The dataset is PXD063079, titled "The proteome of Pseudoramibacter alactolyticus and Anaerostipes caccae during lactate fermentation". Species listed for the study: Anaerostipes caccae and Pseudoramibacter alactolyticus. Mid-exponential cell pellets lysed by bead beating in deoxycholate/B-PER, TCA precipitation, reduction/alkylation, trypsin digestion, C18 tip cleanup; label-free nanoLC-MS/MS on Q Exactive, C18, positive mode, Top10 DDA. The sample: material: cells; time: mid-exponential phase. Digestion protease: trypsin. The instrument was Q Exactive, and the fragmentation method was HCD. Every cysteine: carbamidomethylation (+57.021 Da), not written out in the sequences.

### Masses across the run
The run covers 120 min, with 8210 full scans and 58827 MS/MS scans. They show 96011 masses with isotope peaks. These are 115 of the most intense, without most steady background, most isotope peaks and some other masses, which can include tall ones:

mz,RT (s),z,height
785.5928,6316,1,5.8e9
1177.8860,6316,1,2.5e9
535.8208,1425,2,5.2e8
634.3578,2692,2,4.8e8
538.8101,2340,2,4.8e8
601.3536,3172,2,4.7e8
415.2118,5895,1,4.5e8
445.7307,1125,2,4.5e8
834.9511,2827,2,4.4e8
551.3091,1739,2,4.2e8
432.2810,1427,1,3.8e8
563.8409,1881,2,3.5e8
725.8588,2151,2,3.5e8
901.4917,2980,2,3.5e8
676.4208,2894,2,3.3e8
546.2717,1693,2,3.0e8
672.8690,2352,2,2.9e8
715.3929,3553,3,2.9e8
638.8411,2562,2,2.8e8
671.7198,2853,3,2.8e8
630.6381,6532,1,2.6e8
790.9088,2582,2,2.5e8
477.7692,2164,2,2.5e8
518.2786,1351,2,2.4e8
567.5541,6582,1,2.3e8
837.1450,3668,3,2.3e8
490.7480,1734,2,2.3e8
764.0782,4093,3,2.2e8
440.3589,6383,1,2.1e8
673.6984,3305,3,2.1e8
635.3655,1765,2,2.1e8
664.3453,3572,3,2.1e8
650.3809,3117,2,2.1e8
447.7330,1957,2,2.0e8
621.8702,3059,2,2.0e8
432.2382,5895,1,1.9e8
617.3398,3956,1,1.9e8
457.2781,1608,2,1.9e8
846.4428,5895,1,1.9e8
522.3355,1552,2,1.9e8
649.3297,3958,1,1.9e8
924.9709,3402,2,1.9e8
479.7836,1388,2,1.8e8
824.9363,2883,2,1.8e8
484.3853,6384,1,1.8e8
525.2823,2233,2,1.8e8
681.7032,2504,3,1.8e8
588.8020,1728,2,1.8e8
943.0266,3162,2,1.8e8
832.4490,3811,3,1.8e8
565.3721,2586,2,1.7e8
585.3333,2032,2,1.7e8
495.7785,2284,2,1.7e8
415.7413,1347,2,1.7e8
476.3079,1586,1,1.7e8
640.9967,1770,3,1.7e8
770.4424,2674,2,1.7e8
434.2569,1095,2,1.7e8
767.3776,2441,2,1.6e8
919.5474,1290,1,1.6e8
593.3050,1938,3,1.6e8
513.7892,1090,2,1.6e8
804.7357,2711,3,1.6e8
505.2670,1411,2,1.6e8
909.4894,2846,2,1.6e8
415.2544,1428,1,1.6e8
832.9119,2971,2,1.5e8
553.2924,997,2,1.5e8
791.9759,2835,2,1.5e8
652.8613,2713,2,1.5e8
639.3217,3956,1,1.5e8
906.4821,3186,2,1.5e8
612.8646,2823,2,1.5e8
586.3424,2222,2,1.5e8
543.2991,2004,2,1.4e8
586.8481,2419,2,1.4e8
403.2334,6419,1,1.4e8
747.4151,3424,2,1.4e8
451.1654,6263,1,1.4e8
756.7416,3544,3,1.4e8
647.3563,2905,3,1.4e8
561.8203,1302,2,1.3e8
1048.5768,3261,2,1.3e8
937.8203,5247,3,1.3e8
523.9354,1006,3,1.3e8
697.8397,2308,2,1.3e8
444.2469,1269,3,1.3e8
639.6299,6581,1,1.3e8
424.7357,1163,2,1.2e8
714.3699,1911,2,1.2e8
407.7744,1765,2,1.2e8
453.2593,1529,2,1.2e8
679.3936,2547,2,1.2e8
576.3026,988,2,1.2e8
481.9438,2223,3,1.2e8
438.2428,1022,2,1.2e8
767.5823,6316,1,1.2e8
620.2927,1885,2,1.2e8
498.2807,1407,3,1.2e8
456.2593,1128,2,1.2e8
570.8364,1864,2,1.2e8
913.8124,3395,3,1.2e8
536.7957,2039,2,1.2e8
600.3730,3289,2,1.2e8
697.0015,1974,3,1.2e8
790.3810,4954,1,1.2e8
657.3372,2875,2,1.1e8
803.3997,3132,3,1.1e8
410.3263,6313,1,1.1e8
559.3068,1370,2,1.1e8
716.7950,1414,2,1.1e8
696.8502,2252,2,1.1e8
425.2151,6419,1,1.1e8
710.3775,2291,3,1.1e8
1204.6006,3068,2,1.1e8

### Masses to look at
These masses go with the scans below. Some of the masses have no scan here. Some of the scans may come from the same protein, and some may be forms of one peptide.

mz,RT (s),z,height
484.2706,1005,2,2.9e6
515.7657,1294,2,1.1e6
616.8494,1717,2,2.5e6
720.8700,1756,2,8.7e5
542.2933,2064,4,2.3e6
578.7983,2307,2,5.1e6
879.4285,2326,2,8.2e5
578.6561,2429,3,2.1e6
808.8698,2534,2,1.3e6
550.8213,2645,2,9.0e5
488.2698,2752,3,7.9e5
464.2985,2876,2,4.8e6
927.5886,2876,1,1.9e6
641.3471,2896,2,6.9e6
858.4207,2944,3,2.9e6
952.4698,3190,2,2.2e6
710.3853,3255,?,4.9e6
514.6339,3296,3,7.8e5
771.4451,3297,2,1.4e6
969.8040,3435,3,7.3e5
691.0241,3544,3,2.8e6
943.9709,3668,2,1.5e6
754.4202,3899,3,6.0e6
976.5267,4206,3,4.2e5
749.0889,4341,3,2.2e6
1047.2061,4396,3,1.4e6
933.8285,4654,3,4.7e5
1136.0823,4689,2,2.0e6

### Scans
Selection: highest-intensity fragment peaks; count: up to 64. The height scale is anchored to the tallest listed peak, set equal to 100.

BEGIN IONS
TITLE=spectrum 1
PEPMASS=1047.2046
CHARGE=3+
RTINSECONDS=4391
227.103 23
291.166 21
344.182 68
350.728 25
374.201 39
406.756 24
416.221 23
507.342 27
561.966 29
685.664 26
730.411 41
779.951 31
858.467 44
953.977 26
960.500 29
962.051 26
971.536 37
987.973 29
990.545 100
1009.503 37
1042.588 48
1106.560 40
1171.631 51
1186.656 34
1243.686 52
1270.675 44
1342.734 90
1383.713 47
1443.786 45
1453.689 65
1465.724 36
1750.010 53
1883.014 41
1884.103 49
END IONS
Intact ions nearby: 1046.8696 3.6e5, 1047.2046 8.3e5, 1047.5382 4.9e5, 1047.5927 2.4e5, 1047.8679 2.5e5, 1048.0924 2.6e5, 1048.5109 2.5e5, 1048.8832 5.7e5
Peak identities: 730.41 y7, 858.47 y8 +Q, 1042.59 y10 +AI, 1171.63 y11 +E, 1453.69 b12
Call: LPYGPLYEEDYIKDTAVEAIQEGINVAK at M+1
Reliability: 90%
Source protein: 2-dehydropantoate 2-reductase (ANACAC_01740, B0MDU7, Anaerostipes caccae)

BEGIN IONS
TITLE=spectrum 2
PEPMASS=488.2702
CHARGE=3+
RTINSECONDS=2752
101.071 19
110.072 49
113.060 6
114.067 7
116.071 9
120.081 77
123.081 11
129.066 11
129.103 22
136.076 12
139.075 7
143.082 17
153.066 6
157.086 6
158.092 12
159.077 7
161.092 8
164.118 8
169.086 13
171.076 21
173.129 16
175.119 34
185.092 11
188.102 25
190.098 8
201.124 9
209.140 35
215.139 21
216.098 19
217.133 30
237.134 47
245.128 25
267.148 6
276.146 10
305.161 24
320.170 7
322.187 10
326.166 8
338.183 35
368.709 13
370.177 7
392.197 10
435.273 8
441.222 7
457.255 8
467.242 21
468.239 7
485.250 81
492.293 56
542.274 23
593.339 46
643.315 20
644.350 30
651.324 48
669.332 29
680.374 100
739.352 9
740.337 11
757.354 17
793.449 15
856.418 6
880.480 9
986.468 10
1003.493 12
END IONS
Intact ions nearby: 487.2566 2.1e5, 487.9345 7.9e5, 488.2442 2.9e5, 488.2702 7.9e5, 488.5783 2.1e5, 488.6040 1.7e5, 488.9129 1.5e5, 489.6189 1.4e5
Peak identities: 175.12 y1 +R, 322.19 y2 +F, 435.27 y3 +L, 492.29 y4 +G, 593.34 y5 +T, 680.37 y6 +S, 793.45 y7 +I, 880.48 y8 +S, 237.13 b2 +HV, 338.18 b3 +T, 485.25 b4 +F, 669.33 b6 +PS, 644.35 b12++, 158.09 y1-NH3, 305.16 y2-NH3, 320.17 b3-H2O, 467.24 b4-H2O, 651.32 b6-H2O, 326.17 b6-H2O++, 209.14 a2, 457.26 a4, 159.08 internal-TG, 173.13 internal-VT-CO, 185.09 internal-PS, 201.12 internal-VT, 217.13 internal-FP-CO, 245.13 internal-FP, 110.07 H immonium, 120.08 F immonium
Call: HVTFPSISTGLFR at M+1
Reliability: 99%
Source protein: Macro domain protein (ANACAC_00961, B0MC18, Anaerostipes caccae)

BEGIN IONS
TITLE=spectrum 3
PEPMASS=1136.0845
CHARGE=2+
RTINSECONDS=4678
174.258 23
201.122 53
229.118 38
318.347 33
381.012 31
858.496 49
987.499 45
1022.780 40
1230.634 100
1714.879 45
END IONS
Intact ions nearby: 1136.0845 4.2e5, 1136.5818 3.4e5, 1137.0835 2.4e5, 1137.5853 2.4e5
Peak identities: 858.50 y7, 1230.63 y10 +GWE, 1714.88 y15, 229.12 b2 +DI, 201.12 a2
Call: DIISQGAENLGWELNELLEK
Reliability: 60%
Not ruled out: other (40%)
Source protein: HDIG domain protein (ANACAC_01550, B0MDA7, Anaerostipes caccae), if the peptide is right

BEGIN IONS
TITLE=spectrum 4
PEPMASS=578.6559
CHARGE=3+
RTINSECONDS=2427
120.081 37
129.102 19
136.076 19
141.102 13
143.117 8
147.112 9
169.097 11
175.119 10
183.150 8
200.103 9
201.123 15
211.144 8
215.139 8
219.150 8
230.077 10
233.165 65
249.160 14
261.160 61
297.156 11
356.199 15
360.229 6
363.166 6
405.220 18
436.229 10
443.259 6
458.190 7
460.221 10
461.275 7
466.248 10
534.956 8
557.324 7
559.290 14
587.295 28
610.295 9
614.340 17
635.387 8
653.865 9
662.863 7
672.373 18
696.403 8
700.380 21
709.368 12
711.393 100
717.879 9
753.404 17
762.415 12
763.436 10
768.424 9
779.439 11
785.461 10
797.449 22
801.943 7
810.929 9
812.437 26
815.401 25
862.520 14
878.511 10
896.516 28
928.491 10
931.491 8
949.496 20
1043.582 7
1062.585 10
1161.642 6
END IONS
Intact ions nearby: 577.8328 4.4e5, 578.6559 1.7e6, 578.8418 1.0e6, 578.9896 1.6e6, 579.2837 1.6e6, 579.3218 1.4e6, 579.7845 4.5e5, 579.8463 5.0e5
Peak identities: 175.12 y1 +R, 557.32 y4 +PVW, 614.34 y5 +G, 711.39 y6 +P, 356.20 y6++, 812.44 y7 +T, 949.50 y8 +H, 1062.59 y9 +I, 1161.64 y10 +V, 662.86 y11++ +Y, 762.42 y13++ +AQ, 810.93 y14++ +P, 211.14 b2 +LP, 672.37 b6, 785.46 b7 +I, 931.49 y8-H2O, 466.25 y8-H2O++, 653.87 y11-H2O++, 717.88 y12-H2O++, 753.40 y13-H2O++, 801.94 y14-H2O++, 768.42 b7-NH3, 183.15 a2, 297.16 internal-PAQ, 363.17 internal-AQY, 460.22 internal-PAQY, 559.29 internal-PAQYV, 136.08 Y immonium
Call: LPAQYVIHTPGPVWR
Reliability: 99%
Source protein: Macro domain protein (ANACAC_00961, B0MC18, Anaerostipes caccae)
Probably mixed in: NDLDLPWER/2 at m/z 579.29, with 230.08 b2, 458.19 b4, 587.30 y4, 700.38 y5, 815.40 y6, 928.49 y7

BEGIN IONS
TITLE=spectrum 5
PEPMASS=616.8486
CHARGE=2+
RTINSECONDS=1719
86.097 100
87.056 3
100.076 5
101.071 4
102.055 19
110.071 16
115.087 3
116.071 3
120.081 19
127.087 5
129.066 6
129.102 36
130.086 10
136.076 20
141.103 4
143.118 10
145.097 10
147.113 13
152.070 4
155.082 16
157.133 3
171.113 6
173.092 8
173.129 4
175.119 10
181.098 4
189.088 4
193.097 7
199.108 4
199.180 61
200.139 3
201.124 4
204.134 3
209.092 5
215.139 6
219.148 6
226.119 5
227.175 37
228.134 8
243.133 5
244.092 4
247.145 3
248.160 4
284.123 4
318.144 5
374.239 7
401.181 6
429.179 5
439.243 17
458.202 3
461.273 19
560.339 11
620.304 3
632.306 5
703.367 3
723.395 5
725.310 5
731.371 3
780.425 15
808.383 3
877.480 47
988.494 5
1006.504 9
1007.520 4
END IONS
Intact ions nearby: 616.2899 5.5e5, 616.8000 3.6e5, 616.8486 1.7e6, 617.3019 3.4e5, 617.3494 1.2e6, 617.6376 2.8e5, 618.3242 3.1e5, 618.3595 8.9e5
Peak identities: 147.11 y1 +K, 374.24 y4 +AGV, 461.27 y5 +S, 560.34 y6 +V, 723.40 y7 +Y, 780.43 y8 +G, 877.48 y9 +P, 439.24 y9++, 227.18 b2 +LL, 129.10 y1-H2O, 130.09 y1-NH3, 199.18 a2, 101.07 internal-AG-CO, 127.09 internal-PG-CO, 129.07 internal-AG, 155.08 internal-PG, 215.14 internal-LE-CO, 228.13 internal-AGV, 243.13 internal-LE, 284.12 internal-EPG, 318.14 internal-PGY, 86.10 L/I immonium, 102.06 E immonium, 136.08 Y immonium
Call: LLEPGYVSAGVK
Reliability: 99%
Source protein: 2-dehydropantoate 2-reductase (ANACAC_01740, B0MDU7, Anaerostipes caccae)

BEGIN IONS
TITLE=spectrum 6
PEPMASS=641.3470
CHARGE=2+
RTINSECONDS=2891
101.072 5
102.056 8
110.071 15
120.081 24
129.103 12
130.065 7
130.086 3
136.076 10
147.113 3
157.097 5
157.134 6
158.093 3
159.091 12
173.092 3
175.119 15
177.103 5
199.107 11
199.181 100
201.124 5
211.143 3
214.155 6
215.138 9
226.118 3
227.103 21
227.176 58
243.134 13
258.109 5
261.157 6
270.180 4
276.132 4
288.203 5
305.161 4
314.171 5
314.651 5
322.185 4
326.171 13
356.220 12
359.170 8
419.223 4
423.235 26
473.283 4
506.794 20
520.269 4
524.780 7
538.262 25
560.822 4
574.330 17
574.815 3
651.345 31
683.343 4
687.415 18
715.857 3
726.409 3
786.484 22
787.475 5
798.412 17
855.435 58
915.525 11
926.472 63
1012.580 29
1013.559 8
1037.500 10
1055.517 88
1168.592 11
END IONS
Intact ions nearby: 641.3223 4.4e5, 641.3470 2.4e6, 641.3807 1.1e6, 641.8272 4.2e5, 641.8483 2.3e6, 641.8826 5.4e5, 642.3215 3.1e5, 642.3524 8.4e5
Peak identities: 175.12 y1 +R, 322.19 y2 +F, 423.24 y3 +T, 538.26 y4 +D, 651.35 y5 +I, 798.41 y6 +F, 855.44 y7 +G, 926.47 y8 +A, 1055.52 y9 +E, 1168.59 y10 +L, 227.18 b2 +LL, 356.22 b3 +E, 158.09 y1-NH3, 305.16 y2-NH3, 1037.50 y9-H2O, 726.41 b7-H2O, 199.18 a2, 215.14 internal-LE-CO, 243.13 internal-LE, 258.11 internal-EAG, 276.13 internal-AGF, 314.17 internal-LEA, 102.06 E immonium, 120.08 F immonium
Call: LLEAGFIDTFR
Reliability: 99%
Source protein: Exodeoxyribonuclease III (xth, B0MJ62, Anaerostipes caccae)
Probably mixed in: VGLPEVITNIAR/2 at m/z 641.38, with 157.10 b2, 270.18 b3, 473.28 y4, 574.33 y5, 687.42 y6, 786.48 y7, 915.53 y8, 1012.58 y9

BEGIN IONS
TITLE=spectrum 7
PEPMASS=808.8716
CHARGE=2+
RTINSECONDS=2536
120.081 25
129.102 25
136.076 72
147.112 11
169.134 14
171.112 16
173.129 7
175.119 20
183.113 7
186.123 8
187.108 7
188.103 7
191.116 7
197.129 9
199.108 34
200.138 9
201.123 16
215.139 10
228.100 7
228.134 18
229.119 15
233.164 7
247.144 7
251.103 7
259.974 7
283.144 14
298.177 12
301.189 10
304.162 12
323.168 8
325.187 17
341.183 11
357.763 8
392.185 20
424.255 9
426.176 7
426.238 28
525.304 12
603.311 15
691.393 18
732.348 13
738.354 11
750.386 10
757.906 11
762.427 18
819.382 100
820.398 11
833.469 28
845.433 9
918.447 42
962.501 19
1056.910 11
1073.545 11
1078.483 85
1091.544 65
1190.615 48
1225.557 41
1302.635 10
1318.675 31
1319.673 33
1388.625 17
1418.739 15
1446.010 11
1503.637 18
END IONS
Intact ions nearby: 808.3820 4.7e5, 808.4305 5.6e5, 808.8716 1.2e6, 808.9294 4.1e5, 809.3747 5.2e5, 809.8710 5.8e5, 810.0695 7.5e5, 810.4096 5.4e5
Peak identities: 175.12 y1 +R, 304.16 y2 +E, 603.31 y5 +GLE, 732.35 y6 +E, 819.38 y7 +S, 918.45 y8 +V, 1078.48 y9 +C, 1225.56 y10 +F, 1388.63 y11 +Y, 1503.64 y12 +D, 229.12 b2 +ID, 392.19 b3 +Y, 201.12 a2, 171.11 internal-GL, 187.11 internal-VS, 120.08 F immonium, 136.08 Y immonium
Call: IDYFCVSEGLEER
Reliability: 99%
Source protein: Exodeoxyribonuclease III (xth, B0MJ62, Anaerostipes caccae)
Probably mixed in: TPVQVEEAAGFVVNR/2 at m/z 808.43, with 199.11 b2, 298.18 b3, 426.24 b4, 525.30 b5, 691.39 y6, 762.43 y7, 833.47 y8, 962.50 y9, 1091.54 y10, 1190.62 y11, 1318.68 y12

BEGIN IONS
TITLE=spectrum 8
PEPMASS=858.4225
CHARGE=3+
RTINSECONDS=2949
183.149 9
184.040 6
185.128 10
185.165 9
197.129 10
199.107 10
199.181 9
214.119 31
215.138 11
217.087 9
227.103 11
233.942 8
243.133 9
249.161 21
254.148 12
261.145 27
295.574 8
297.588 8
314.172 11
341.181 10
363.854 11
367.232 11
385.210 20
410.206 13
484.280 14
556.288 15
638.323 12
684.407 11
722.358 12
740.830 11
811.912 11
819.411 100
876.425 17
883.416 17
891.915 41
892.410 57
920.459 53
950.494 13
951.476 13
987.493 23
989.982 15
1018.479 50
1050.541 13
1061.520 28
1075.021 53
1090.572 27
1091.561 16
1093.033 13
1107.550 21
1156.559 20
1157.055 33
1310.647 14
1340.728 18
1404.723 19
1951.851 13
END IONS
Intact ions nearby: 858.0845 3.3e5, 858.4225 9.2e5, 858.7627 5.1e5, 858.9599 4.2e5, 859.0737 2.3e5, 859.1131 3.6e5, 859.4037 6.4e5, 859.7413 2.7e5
Peak identities: 261.15 y2 +LE, 185.13 b2 +LA, 314.17 b3 +E, 385.21 b4 +A, 484.28 b5 +V, 950.49 b9, 891.92 b16++, 989.98 b18++ +PV, 1018.48 b19++ +G, 1075.02 b20++ +L, 1156.56 b21++ +Y, 243.13 y2-H2O, 892.41 b16++ isotope, 1157.06 b21++ isotope
Call: LAEAVIHTDIYGSDHCPVGLYLE at M+1
Reliability: 90%
Source protein: Exodeoxyribonuclease III (xth, B0MJ62, Anaerostipes caccae)

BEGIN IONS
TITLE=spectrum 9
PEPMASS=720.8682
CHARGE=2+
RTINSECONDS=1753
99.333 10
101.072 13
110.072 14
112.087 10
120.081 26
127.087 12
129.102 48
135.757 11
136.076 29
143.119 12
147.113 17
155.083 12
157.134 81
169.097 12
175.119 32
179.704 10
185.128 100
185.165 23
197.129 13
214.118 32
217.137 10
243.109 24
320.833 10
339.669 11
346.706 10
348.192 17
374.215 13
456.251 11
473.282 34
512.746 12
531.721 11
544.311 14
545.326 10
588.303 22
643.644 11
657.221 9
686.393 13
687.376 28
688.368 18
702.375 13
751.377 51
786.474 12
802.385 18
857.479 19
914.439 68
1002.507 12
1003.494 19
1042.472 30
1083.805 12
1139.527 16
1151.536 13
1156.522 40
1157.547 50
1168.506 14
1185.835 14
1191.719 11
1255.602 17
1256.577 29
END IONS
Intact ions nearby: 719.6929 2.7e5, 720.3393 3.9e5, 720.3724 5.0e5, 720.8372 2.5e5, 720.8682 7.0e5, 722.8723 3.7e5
Peak identities: 175.12 y1 +R, 473.28 y4 +QGL, 588.30 y5 +D, 751.38 y6 +Y, 914.44 y7 +Y, 1156.52 y9 +NQ, 1255.60 y10 +V, 185.13 b2 +AI, 456.25 y4-NH3, 512.75 y8-H2O++, 1139.53 y9-NH3, 157.13 a2, 214.12 internal-VN, 243.11 internal-NQ, 101.07 Q immonium, 112.09 R-NH3 immonium, 136.08 Y immonium
Call: AIVNQYYDQGLR at M+1
Reliability: 99%
Source protein: Uncharacterized protein (ANACAC_02985, B0MHM3, Anaerostipes caccae)

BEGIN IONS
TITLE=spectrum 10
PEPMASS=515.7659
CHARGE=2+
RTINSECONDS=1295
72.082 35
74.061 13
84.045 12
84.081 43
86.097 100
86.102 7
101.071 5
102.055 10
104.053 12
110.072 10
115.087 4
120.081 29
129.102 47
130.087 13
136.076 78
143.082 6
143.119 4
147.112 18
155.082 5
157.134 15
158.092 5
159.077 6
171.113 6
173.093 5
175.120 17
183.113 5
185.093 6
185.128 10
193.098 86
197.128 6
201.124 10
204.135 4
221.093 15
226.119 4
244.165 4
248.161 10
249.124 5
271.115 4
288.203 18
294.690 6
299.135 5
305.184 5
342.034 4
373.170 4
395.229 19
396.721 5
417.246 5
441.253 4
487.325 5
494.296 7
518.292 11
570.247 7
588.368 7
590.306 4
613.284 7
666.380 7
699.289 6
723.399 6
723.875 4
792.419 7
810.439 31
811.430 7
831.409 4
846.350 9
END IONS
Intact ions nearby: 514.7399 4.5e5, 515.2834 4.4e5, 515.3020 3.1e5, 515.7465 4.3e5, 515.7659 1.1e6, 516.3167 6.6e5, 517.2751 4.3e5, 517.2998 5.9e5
Peak identities: 147.11 y1 +K, 248.16 y2 +T, 395.23 y3 +F, 494.30 y4 +V, 666.38 y6 +TA, 723.40 y7 +G, 810.44 y8 +S, 221.09 b2 +GY, 129.10 y1-H2O, 130.09 y1-NH3, 792.42 y8-H2O, 396.72 y8-H2O++, 193.10 a2, 143.12 internal-AV-CO, 155.08 internal-TA-H2O, 159.08 internal-GT, 171.11 internal-AV, 173.09 internal-TA, 249.12 internal-FT, 72.08 V immonium, 74.06 T immonium, 84.08 K-NH3 immonium, 120.08 F immonium, 136.08 Y immonium
Call: GYSGTAVFTK
Reliability: 99%
Source protein: Exodeoxyribonuclease III (xth, B0MJ62, Anaerostipes caccae)

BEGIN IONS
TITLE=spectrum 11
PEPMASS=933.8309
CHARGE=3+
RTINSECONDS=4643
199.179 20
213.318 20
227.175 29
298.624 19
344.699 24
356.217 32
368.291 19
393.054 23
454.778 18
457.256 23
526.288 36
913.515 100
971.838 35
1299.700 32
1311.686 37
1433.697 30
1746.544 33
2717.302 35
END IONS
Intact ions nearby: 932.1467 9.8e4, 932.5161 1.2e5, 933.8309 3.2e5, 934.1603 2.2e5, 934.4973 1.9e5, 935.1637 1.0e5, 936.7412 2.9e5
Peak identities: 913.52 y8, 457.26 y8++, 1299.70 y12, 526.29 b5
Call: DSPLIVGLGSGENFIASDIPAILDQTR at M+1
Reliability: 60%
Not ruled out: other (40%)
Source protein: Glutamine--fructose-6-phosphate aminotransferase [isomerizing] (glmS, E6MEZ2, Pseudoramibacter alactolyticus), if the peptide is right

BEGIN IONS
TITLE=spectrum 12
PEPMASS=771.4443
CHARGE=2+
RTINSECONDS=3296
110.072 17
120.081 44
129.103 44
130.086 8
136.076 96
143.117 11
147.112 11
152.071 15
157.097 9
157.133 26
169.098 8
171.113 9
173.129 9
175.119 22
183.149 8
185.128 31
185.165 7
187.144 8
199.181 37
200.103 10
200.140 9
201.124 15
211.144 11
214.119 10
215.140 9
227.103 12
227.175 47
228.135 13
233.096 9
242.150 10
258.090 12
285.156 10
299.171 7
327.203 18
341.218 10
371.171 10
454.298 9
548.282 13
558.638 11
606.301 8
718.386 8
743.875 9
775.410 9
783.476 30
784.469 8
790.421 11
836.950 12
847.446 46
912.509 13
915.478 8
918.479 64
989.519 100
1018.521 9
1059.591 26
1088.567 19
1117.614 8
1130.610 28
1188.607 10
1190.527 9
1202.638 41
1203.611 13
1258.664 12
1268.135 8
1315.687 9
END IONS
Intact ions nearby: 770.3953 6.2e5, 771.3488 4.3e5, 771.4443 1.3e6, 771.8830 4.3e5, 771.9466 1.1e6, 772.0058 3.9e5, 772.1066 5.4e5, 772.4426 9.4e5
Peak identities: 175.12 y1 +R, 606.30 y5, 790.42 y7 +AL, 847.45 y8 +G, 918.48 y9 +A, 989.52 y10 +A, 1202.64 y12 +NV, 227.18 b2 +LL, 454.30 b4 +IN, 199.18 a2, 200.10 internal-AAG, 242.15 internal-VAA, 285.16 internal-NVA, 299.17 internal-VAAG, 327.20 internal-INV, 341.22 internal-LIN
Call: LLINVAAGALCGITR
Reliability: 99%
Source protein: 2-dehydropantoate 2-reductase (ANACAC_01740, B0MDU7, Anaerostipes caccae)

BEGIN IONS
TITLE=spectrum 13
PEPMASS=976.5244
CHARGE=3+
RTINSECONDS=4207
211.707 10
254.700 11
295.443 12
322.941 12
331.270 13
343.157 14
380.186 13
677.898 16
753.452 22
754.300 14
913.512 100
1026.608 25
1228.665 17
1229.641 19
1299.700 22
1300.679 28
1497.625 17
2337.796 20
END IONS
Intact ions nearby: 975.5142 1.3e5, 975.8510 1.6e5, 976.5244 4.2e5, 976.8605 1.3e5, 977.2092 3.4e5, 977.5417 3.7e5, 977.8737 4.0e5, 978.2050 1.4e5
Peak identities: 913.51 y8, 1026.61 y9 +I, 1228.67 y11 +SD, 1299.70 y12 +A, 753.45 b7
Call: KDSPLIVGLGSGENFIASDIPAILDQTR at M+1
Reliability: 55%
Not ruled out: other (45%)
Source protein: Glutamine--fructose-6-phosphate aminotransferase [isomerizing] (glmS, E6MEZ2, Pseudoramibacter alactolyticus), if the peptide is right

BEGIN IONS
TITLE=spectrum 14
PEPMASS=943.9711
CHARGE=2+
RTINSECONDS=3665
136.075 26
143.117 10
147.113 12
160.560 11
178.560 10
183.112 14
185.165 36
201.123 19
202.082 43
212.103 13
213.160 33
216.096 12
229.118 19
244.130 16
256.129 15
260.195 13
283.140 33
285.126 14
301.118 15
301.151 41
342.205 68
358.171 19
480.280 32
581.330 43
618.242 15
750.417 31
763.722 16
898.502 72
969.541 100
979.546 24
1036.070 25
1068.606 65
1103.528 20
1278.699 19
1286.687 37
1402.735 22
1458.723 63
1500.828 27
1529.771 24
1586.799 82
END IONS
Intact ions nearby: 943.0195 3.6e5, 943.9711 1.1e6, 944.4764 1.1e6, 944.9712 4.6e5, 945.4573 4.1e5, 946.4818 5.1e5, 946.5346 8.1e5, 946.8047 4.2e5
Peak identities: 147.11 y1 +K, 260.20 y2 +L, 480.28 y4 +GY, 581.33 y5 +T, 898.50 y8 +GFL, 969.54 y9 +A, 1068.61 y10 +V, 1286.69 y12 +SM, 1458.72 y14 +GD, 1529.77 y15 +A, 1586.80 y16 +G, 202.08 b2 +NS, 301.15 b3 +V, 358.17 b4 +G, 283.14 b3-H2O, 244.13 internal-SVG, 136.08 Y immonium
Call: NSVGAGDSMVAGFLTGYLK
Reliability: 99%
Source protein: Tagatose-6-phosphate kinase (pfkB, B0MH64, Anaerostipes caccae)

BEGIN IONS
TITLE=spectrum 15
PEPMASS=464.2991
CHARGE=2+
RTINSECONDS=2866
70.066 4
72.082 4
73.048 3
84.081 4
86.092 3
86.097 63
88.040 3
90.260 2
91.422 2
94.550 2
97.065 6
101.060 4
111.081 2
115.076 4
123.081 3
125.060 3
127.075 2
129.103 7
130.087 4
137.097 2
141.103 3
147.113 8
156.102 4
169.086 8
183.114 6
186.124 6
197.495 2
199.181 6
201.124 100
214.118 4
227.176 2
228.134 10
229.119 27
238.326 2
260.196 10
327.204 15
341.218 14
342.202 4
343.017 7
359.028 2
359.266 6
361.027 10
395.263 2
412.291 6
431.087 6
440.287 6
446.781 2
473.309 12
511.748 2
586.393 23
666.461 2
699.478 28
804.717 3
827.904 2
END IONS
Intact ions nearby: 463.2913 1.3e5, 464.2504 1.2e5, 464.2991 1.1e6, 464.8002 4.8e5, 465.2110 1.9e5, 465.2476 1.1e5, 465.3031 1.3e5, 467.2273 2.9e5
Peak identities: 147.11 y1 +K, 260.20 y2 +L, 359.27 y3 +V, 473.31 y4 +N, 586.39 y5 +L, 699.48 y6 +L, 229.12 b2 +DL, 342.20 b3 +L, 129.10 y1-H2O, 130.09 y1-NH3, 88.04 a1, 201.12 a2, 186.12 internal-NV-CO, 199.18 internal-LL-CO, 214.12 internal-NV, 227.18 internal-LL, 228.13 internal-LN, 327.20 internal-LNV, 341.22 internal-LLN, 440.29 internal-LLNV, 72.08 V immonium, 84.08 K-NH3 immonium, 86.10 L/I immonium
Call: DLLLNVLK
Reliability: 99%
Source protein: Tagatose-6-phosphate kinase (pfkB, B0MH64, Anaerostipes caccae)

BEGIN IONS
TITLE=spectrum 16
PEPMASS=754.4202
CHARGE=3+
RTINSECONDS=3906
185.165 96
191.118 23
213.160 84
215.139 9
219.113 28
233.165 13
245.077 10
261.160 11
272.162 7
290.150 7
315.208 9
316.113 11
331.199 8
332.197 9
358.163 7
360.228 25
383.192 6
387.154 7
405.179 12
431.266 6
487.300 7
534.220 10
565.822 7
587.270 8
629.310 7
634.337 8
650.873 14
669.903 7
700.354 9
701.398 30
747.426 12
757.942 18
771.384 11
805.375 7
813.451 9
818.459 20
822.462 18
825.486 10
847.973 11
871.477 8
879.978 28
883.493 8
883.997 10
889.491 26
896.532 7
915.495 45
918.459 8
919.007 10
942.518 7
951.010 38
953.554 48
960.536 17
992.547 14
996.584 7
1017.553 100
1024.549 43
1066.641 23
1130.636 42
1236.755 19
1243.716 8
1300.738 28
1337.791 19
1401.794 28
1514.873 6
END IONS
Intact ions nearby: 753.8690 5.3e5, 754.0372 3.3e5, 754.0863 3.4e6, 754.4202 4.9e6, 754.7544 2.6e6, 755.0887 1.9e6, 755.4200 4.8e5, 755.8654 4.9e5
Peak identities: 331.20 y3 +PSK, 487.30 y4 +R, 634.34 y5 +M(ox), 747.43 y6 +L, 818.46 y7 +A, 889.49 y8 +A, 960.54 y9 +A, 1017.55 y10 +G, 1130.64 y11 +I, 565.82 y11++, 650.87 y13++ +GL, 1401.79 y14 +T, 701.40 y14++, 1514.87 y15 +L, 757.94 y15++, 822.46 y16++ +E, 879.98 y17++ +D, 915.50 y18++ +A, 951.01 y19++ +A, 1024.55 y20++ +F, 213.16 b2 +VL, 360.23 b3 +F, 431.27 b4 +A, 871.48 y8-H2O, 896.53 y9-CH4SO, 942.52 y9-H2O, 953.55 y10-CH4SO, 1066.64 y11-CH4SO, 1337.79 y14-CH4SO, 813.45 y16-H2O++, 847.97 y17-CH4SO++, 883.49 y18-CH4SO++, 992.55 y20-CH4SO++, 185.17 a2, 191.12 internal-FA-CO, 215.14 internal-LT, 219.11 internal-FA, 233.17 internal-LF-CO, 245.08 internal-DE, 261.16 internal-LF, 272.16 internal-LTG, 290.15 internal-FAA, 316.11 internal-ADE, 332.20 internal-LFA, 358.16 internal-DEL, 387.15 internal-AADE, 405.18 internal-FAAD, 884.00 y18-CH4SO++ isotope
Call: VLFAADELTGLIGAAALM(ox)RPSK at M+1
Reliability: 99%
Source protein: HDIG domain protein (ANACAC_01550, B0MDA7, Anaerostipes caccae)

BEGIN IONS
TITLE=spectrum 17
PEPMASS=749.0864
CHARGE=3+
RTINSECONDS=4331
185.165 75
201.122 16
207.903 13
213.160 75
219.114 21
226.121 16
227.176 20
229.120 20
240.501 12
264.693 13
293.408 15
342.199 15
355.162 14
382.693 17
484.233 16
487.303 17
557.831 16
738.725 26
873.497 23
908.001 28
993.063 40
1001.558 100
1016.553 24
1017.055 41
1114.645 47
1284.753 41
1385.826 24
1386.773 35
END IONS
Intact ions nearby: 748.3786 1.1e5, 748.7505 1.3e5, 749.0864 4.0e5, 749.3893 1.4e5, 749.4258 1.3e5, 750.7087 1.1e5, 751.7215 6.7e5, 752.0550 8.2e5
Peak identities: 487.30 y4, 873.50 y8, 1001.56 y10 +GA, 1114.65 y11 +I, 557.83 y11++, 1284.75 y13 +GL, 1016.55 y20++, 213.16 b2 +VL, 185.17 a2, 219.11 internal-FA, 227.18 internal-LI, 1017.06 y20++ isotope
Call: VLFAADELTGLIGAAALMRPSK at M+1
Reliability: 90%
Source protein: HDIG domain protein (ANACAC_01550, B0MDA7, Anaerostipes caccae)

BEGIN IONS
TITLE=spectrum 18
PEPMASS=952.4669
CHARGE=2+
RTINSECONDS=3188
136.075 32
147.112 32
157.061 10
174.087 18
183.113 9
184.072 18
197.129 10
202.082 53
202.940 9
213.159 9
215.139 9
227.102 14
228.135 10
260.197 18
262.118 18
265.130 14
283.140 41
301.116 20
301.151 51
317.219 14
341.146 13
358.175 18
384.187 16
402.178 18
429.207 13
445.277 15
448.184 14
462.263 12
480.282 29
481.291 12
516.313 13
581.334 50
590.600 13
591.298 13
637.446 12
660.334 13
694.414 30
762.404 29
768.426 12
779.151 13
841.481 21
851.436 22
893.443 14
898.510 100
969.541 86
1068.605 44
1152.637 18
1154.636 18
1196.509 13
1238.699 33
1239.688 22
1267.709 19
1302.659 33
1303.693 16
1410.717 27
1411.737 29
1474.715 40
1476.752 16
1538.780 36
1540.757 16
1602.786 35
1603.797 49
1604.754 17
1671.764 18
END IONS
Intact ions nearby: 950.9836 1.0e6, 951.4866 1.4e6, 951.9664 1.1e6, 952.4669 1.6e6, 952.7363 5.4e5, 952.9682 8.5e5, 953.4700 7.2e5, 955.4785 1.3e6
Peak identities: 147.11 y1 +K, 260.20 y2 +L, 480.28 y4 +GY, 581.33 y5 +T, 694.41 y6 +L, 841.48 y7 +F, 898.51 y8 +G, 969.54 y9 +A, 1068.61 y10 +V, 1302.66 y12 +SM(ox), 1474.72 y14 +GD, 1602.79 y16 +GA, 851.44 y17++ +V, 202.08 b2 +NS, 301.15 b3 +V, 358.18 b4 +G, 429.21 b5 +A, 1538.78 y16-CH4SO, 184.07 b2-H2O, 283.14 b3-H2O, 341.15 b4-NH3, 174.09 a2, 197.13 internal-LT-H2O, 215.14 internal-LT, 228.14 internal-VGA, 301.12 internal-GAGD, 136.08 Y immonium, 1603.80 y16 isotope
Call: NSVGAGDSM(ox)VAGFLTGYLK at M+1
Reliability: 99%
Source protein: Tagatose-6-phosphate kinase (pfkB, B0MH64, Anaerostipes caccae)

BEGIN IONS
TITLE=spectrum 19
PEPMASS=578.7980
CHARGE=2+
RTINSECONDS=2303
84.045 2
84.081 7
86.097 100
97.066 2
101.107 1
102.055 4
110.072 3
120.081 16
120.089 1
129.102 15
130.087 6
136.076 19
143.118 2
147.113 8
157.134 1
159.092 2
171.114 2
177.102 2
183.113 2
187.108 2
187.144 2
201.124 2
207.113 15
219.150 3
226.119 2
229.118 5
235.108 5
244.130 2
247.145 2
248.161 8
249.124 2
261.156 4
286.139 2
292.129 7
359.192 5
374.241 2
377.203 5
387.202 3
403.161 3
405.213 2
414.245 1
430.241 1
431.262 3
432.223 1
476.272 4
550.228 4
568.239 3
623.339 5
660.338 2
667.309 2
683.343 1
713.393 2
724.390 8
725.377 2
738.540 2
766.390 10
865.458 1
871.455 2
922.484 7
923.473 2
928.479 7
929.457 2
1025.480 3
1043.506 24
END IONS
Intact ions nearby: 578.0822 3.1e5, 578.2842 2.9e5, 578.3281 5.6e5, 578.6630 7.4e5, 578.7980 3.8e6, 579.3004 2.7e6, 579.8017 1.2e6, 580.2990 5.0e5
Peak identities: 147.11 y1 +K, 261.16 y2 +N, 374.24 y3 +L, 431.26 y4 +G, 766.39 y7 +GMF, 865.46 y8 +V, 922.48 y9 +G, 235.11 b2 +AY, 292.13 b3 +G, 129.10 y1-H2O, 130.09 y1-NH3, 244.13 y2-NH3, 207.11 a2, 143.12 internal-GL-CO, 171.11 internal-GL, 432.22 internal-FGLN, 84.08 K-NH3 immonium, 86.10 L/I immonium, 101.11 K immonium, 120.08 F immonium, 136.08 Y immonium
Call: AYGVGMFGLNK
Reliability: 99%
Source protein: Uncharacterized protein (ANACAC_02985, B0MHM3, Anaerostipes caccae)

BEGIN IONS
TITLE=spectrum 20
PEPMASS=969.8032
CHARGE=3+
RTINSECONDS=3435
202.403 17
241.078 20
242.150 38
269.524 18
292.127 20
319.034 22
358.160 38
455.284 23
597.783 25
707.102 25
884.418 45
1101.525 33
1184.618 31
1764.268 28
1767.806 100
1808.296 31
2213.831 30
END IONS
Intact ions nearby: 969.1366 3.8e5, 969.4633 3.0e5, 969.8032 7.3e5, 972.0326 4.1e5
Peak identities: 1101.53 y8, 1767.81 y13, 884.42 y13++, 242.15 b2 +LQ, 358.16 internal-DLE
Call: LQEGQIDLELPDYYQYWNYAEKK at M+1
Reliability: 60%
Not ruled out: other (40%)
Source protein: Exodeoxyribonuclease III (xth, B0MJ62, Anaerostipes caccae), if the peptide is right

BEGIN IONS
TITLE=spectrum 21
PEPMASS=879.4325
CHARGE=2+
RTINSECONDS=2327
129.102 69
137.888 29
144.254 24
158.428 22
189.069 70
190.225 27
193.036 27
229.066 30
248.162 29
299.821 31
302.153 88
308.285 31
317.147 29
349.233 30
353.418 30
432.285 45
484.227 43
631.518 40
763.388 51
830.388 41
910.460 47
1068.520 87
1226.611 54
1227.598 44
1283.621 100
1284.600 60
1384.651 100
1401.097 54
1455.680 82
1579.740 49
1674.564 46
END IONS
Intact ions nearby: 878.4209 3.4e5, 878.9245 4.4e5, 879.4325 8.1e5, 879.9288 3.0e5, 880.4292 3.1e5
Peak identities: 248.16 y2 +TK, 432.29 y4 +LA, 763.39 y7 +SED, 910.46 y8 +F, 1068.52 y10 +SA, 1226.61 y12 +SA, 1283.62 y13 +G, 1384.65 y14 +T, 1455.68 y15 +A, 189.07 b2 +MG, 302.15 b3 +I, 129.10 y1-H2O, 317.15 internal-ATGS
Call: MGIATGSASAFSEDLATK at M+1
Reliability: 99%
Source protein: Tagatose-6-phosphate kinase (pfkB, B0MH64, Anaerostipes caccae)

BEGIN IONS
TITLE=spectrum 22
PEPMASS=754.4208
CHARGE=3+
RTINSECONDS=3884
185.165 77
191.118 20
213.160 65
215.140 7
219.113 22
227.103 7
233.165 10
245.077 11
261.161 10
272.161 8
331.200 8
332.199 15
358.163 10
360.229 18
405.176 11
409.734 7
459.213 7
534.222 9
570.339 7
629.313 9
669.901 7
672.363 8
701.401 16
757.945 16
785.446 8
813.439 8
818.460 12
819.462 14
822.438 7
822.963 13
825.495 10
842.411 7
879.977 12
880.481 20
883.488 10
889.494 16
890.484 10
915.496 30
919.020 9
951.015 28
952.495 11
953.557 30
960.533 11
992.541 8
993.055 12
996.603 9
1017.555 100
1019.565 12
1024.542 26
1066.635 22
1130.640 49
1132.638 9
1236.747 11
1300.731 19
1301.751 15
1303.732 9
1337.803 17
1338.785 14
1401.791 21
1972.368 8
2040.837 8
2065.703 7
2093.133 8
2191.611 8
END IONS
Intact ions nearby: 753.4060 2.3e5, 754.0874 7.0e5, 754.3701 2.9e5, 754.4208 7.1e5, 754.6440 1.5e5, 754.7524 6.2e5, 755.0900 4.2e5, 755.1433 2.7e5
Peak identities: 331.20 y3 +PSK, 818.46 y7, 409.73 y7++, 889.49 y8 +A, 960.53 y9 +A, 1017.56 y10 +G, 1130.64 y11 +I, 1401.79 y14 +TGL, 701.40 y14++, 757.95 y15++ +L, 879.98 y17++ +DE, 915.50 y18++ +A, 951.02 y19++ +A, 1024.54 y20++ +F, 213.16 b2 +VL, 360.23 b3 +F, 1300.73 b13, 570.34 y5-CH4SO, 825.50 y8-CH4SO, 953.56 y10-CH4SO, 1066.64 y11-CH4SO, 1236.75 y13-CH4SO, 1337.80 y14-CH4SO, 919.02 y19-CH4SO++, 185.17 a2, 191.12 internal-FA-CO, 215.14 internal-LT, 219.11 internal-FA, 233.17 internal-LF-CO, 245.08 internal-DE, 261.16 internal-LF, 272.16 internal-LTG, 332.20 internal-LFA, 358.16 internal-DEL, 405.18 internal-FAAD, 459.21 internal-DELT, 819.46 y7 isotope, 880.48 y17++ isotope
Call: VLFAADELTGLIGAAALM(ox)RPSK at M+1
Reliability: 99%
Source protein: HDIG domain protein (ANACAC_01550, B0MDA7, Anaerostipes caccae)

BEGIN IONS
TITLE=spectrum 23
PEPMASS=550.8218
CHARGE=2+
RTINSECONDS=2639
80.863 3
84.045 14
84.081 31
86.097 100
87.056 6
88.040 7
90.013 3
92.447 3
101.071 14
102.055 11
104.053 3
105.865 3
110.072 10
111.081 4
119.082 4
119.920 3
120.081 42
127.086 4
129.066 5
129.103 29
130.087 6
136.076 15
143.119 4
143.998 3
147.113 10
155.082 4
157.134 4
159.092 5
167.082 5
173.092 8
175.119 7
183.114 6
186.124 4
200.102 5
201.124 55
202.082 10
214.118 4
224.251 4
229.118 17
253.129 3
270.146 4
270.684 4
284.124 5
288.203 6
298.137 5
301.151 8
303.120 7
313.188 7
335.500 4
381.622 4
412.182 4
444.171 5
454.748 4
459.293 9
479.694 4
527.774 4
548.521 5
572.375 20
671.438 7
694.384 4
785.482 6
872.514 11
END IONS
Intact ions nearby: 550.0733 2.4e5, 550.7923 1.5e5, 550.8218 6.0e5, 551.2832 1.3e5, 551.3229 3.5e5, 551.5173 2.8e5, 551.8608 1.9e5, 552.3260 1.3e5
Peak identities: 147.11 y1 +K, 459.29 y4 +AQI, 572.38 y5 +I, 671.44 y6 +V, 785.48 y7 +N, 872.51 y8 +S, 229.12 b2 +DL, 129.10 y1-H2O, 130.09 y1-NH3, 298.14 b3-H2O, 412.18 b4-H2O, 88.04 a1, 201.12 a2, 186.12 internal-NV-CO, 200.10 internal-AQ, 202.08 internal-SN, 214.12 internal-NV, 301.15 internal-SNV, 313.19 internal-IAQ, 84.05 Q-NH3 immonium, 84.08 K-NH3 immonium, 86.10 L/I immonium, 87.06 N immonium, 101.07 Q immonium
Call: DLSNVIAQIK
Reliability: 99%
Source protein: Uncharacterized protein (ANACAC_02985, B0MHM3, Anaerostipes caccae)

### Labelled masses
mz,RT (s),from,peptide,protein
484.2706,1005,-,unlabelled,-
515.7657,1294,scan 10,GYSGTAVFTK,xth
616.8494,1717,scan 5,LLEPGYVSAGVK,2-dehydropantoate 2-reductase (B0MDU7)
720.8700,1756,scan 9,AIVNQYYDQGLR at M+1,Uncharacterized protein (B0MHM3)
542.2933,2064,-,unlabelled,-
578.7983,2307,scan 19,AYGVGMFGLNK,Uncharacterized protein (B0MHM3)
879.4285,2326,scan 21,MGIATGSASAFSEDLATK at M+1,pfkB
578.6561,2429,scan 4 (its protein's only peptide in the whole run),LPAQYVIHTPGPVWR,Macro domain protein (B0MC18) (rests on one peptide)
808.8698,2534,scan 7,IDYFCVSEGLEER,xth
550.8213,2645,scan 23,DLSNVIAQIK,Uncharacterized protein (B0MHM3)
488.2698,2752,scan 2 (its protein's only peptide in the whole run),HVTFPSISTGLFR at M+1,Macro domain protein (B0MC18) (rests on one peptide)
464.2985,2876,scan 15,DLLLNVLK,pfkB
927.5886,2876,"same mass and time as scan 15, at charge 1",DLLLNVLK,pfkB
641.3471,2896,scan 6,LLEAGFIDTFR,xth
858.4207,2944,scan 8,LAEAVIHTDIYGSDHCPVGLYLE at M+1,xth
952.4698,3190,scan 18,NSVGAGDSM(ox)VAGFLTGYLK at M+1,pfkB
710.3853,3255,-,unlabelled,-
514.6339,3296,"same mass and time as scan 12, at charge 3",LLINVAAGALCGITR,2-dehydropantoate 2-reductase (B0MDU7)
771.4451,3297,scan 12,LLINVAAGALCGITR,2-dehydropantoate 2-reductase (B0MDU7)
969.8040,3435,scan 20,LQEGQIDLELPDYYQYWNYAEKK at M+1 (uncertain),"xth, if the peptide is right"
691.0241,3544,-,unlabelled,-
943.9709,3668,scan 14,NSVGAGDSMVAGFLTGYLK,pfkB
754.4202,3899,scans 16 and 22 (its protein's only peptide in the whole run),VLFAADELTGLIGAAALM(ox)RPSK at M+1,HDIG domain protein (B0MDA7) (rests on one peptide)
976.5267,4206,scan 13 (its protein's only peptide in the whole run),KDSPLIVGLGSGENFIASDIPAILDQTR at M+1 (uncertain),"glmS, if the peptide is right (rests on one peptide)"
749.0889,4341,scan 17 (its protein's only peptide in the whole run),VLFAADELTGLIGAAALMRPSK at M+1,HDIG domain protein (B0MDA7) (rests on one peptide)
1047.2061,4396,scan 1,LPYGPLYEEDYIKDTAVEAIQEGINVAK at M+1,2-dehydropantoate 2-reductase (B0MDU7)
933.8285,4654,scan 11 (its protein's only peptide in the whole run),DSPLIVGLGSGENFIASDIPAILDQTR at M+1 (uncertain),"glmS, if the peptide is right (rests on one peptide)"
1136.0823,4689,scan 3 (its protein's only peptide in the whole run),DIISQGAENLGWELNELLEK (uncertain),"HDIG domain protein (B0MDA7), if the peptide is right (rests on one peptide)"

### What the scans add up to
- Scans 1, 5 and 12: 3 peptides of 2-dehydropantoate 2-reductase (ANACAC_01740, B0MDU7, Anaerostipes caccae). These scans cover residues 133-144 and 189-231 of its 317 residues.
- Scans 2 and 4: 2 peptides of Macro domain protein (ANACAC_00961, B0MC18, Anaerostipes caccae). These scans cover residues 67-81 and 109-121 of its 167 residues.
- Scans 6, 7, 8 and 10: 4 peptides of Exodeoxyribonuclease III (xth, B0MJ62, Anaerostipes caccae). These scans cover residues 62-71, 178-188 and 216-251 of its 251 residues. Scan 20 may belong here too.
- Scans 9, 19 and 23: 3 peptides of Uncharacterized protein (ANACAC_02985, B0MHM3, Anaerostipes caccae). These scans cover residues 179-189, 259-270 and 281-290 of its 442 residues.
- Scans 14, 15, 18 and 21: 3 peptides of Tagatose-6-phosphate kinase (pfkB, B0MH64, Anaerostipes caccae). These scans cover residues 166-173, 245-263 and 273-290 of its 300 residues.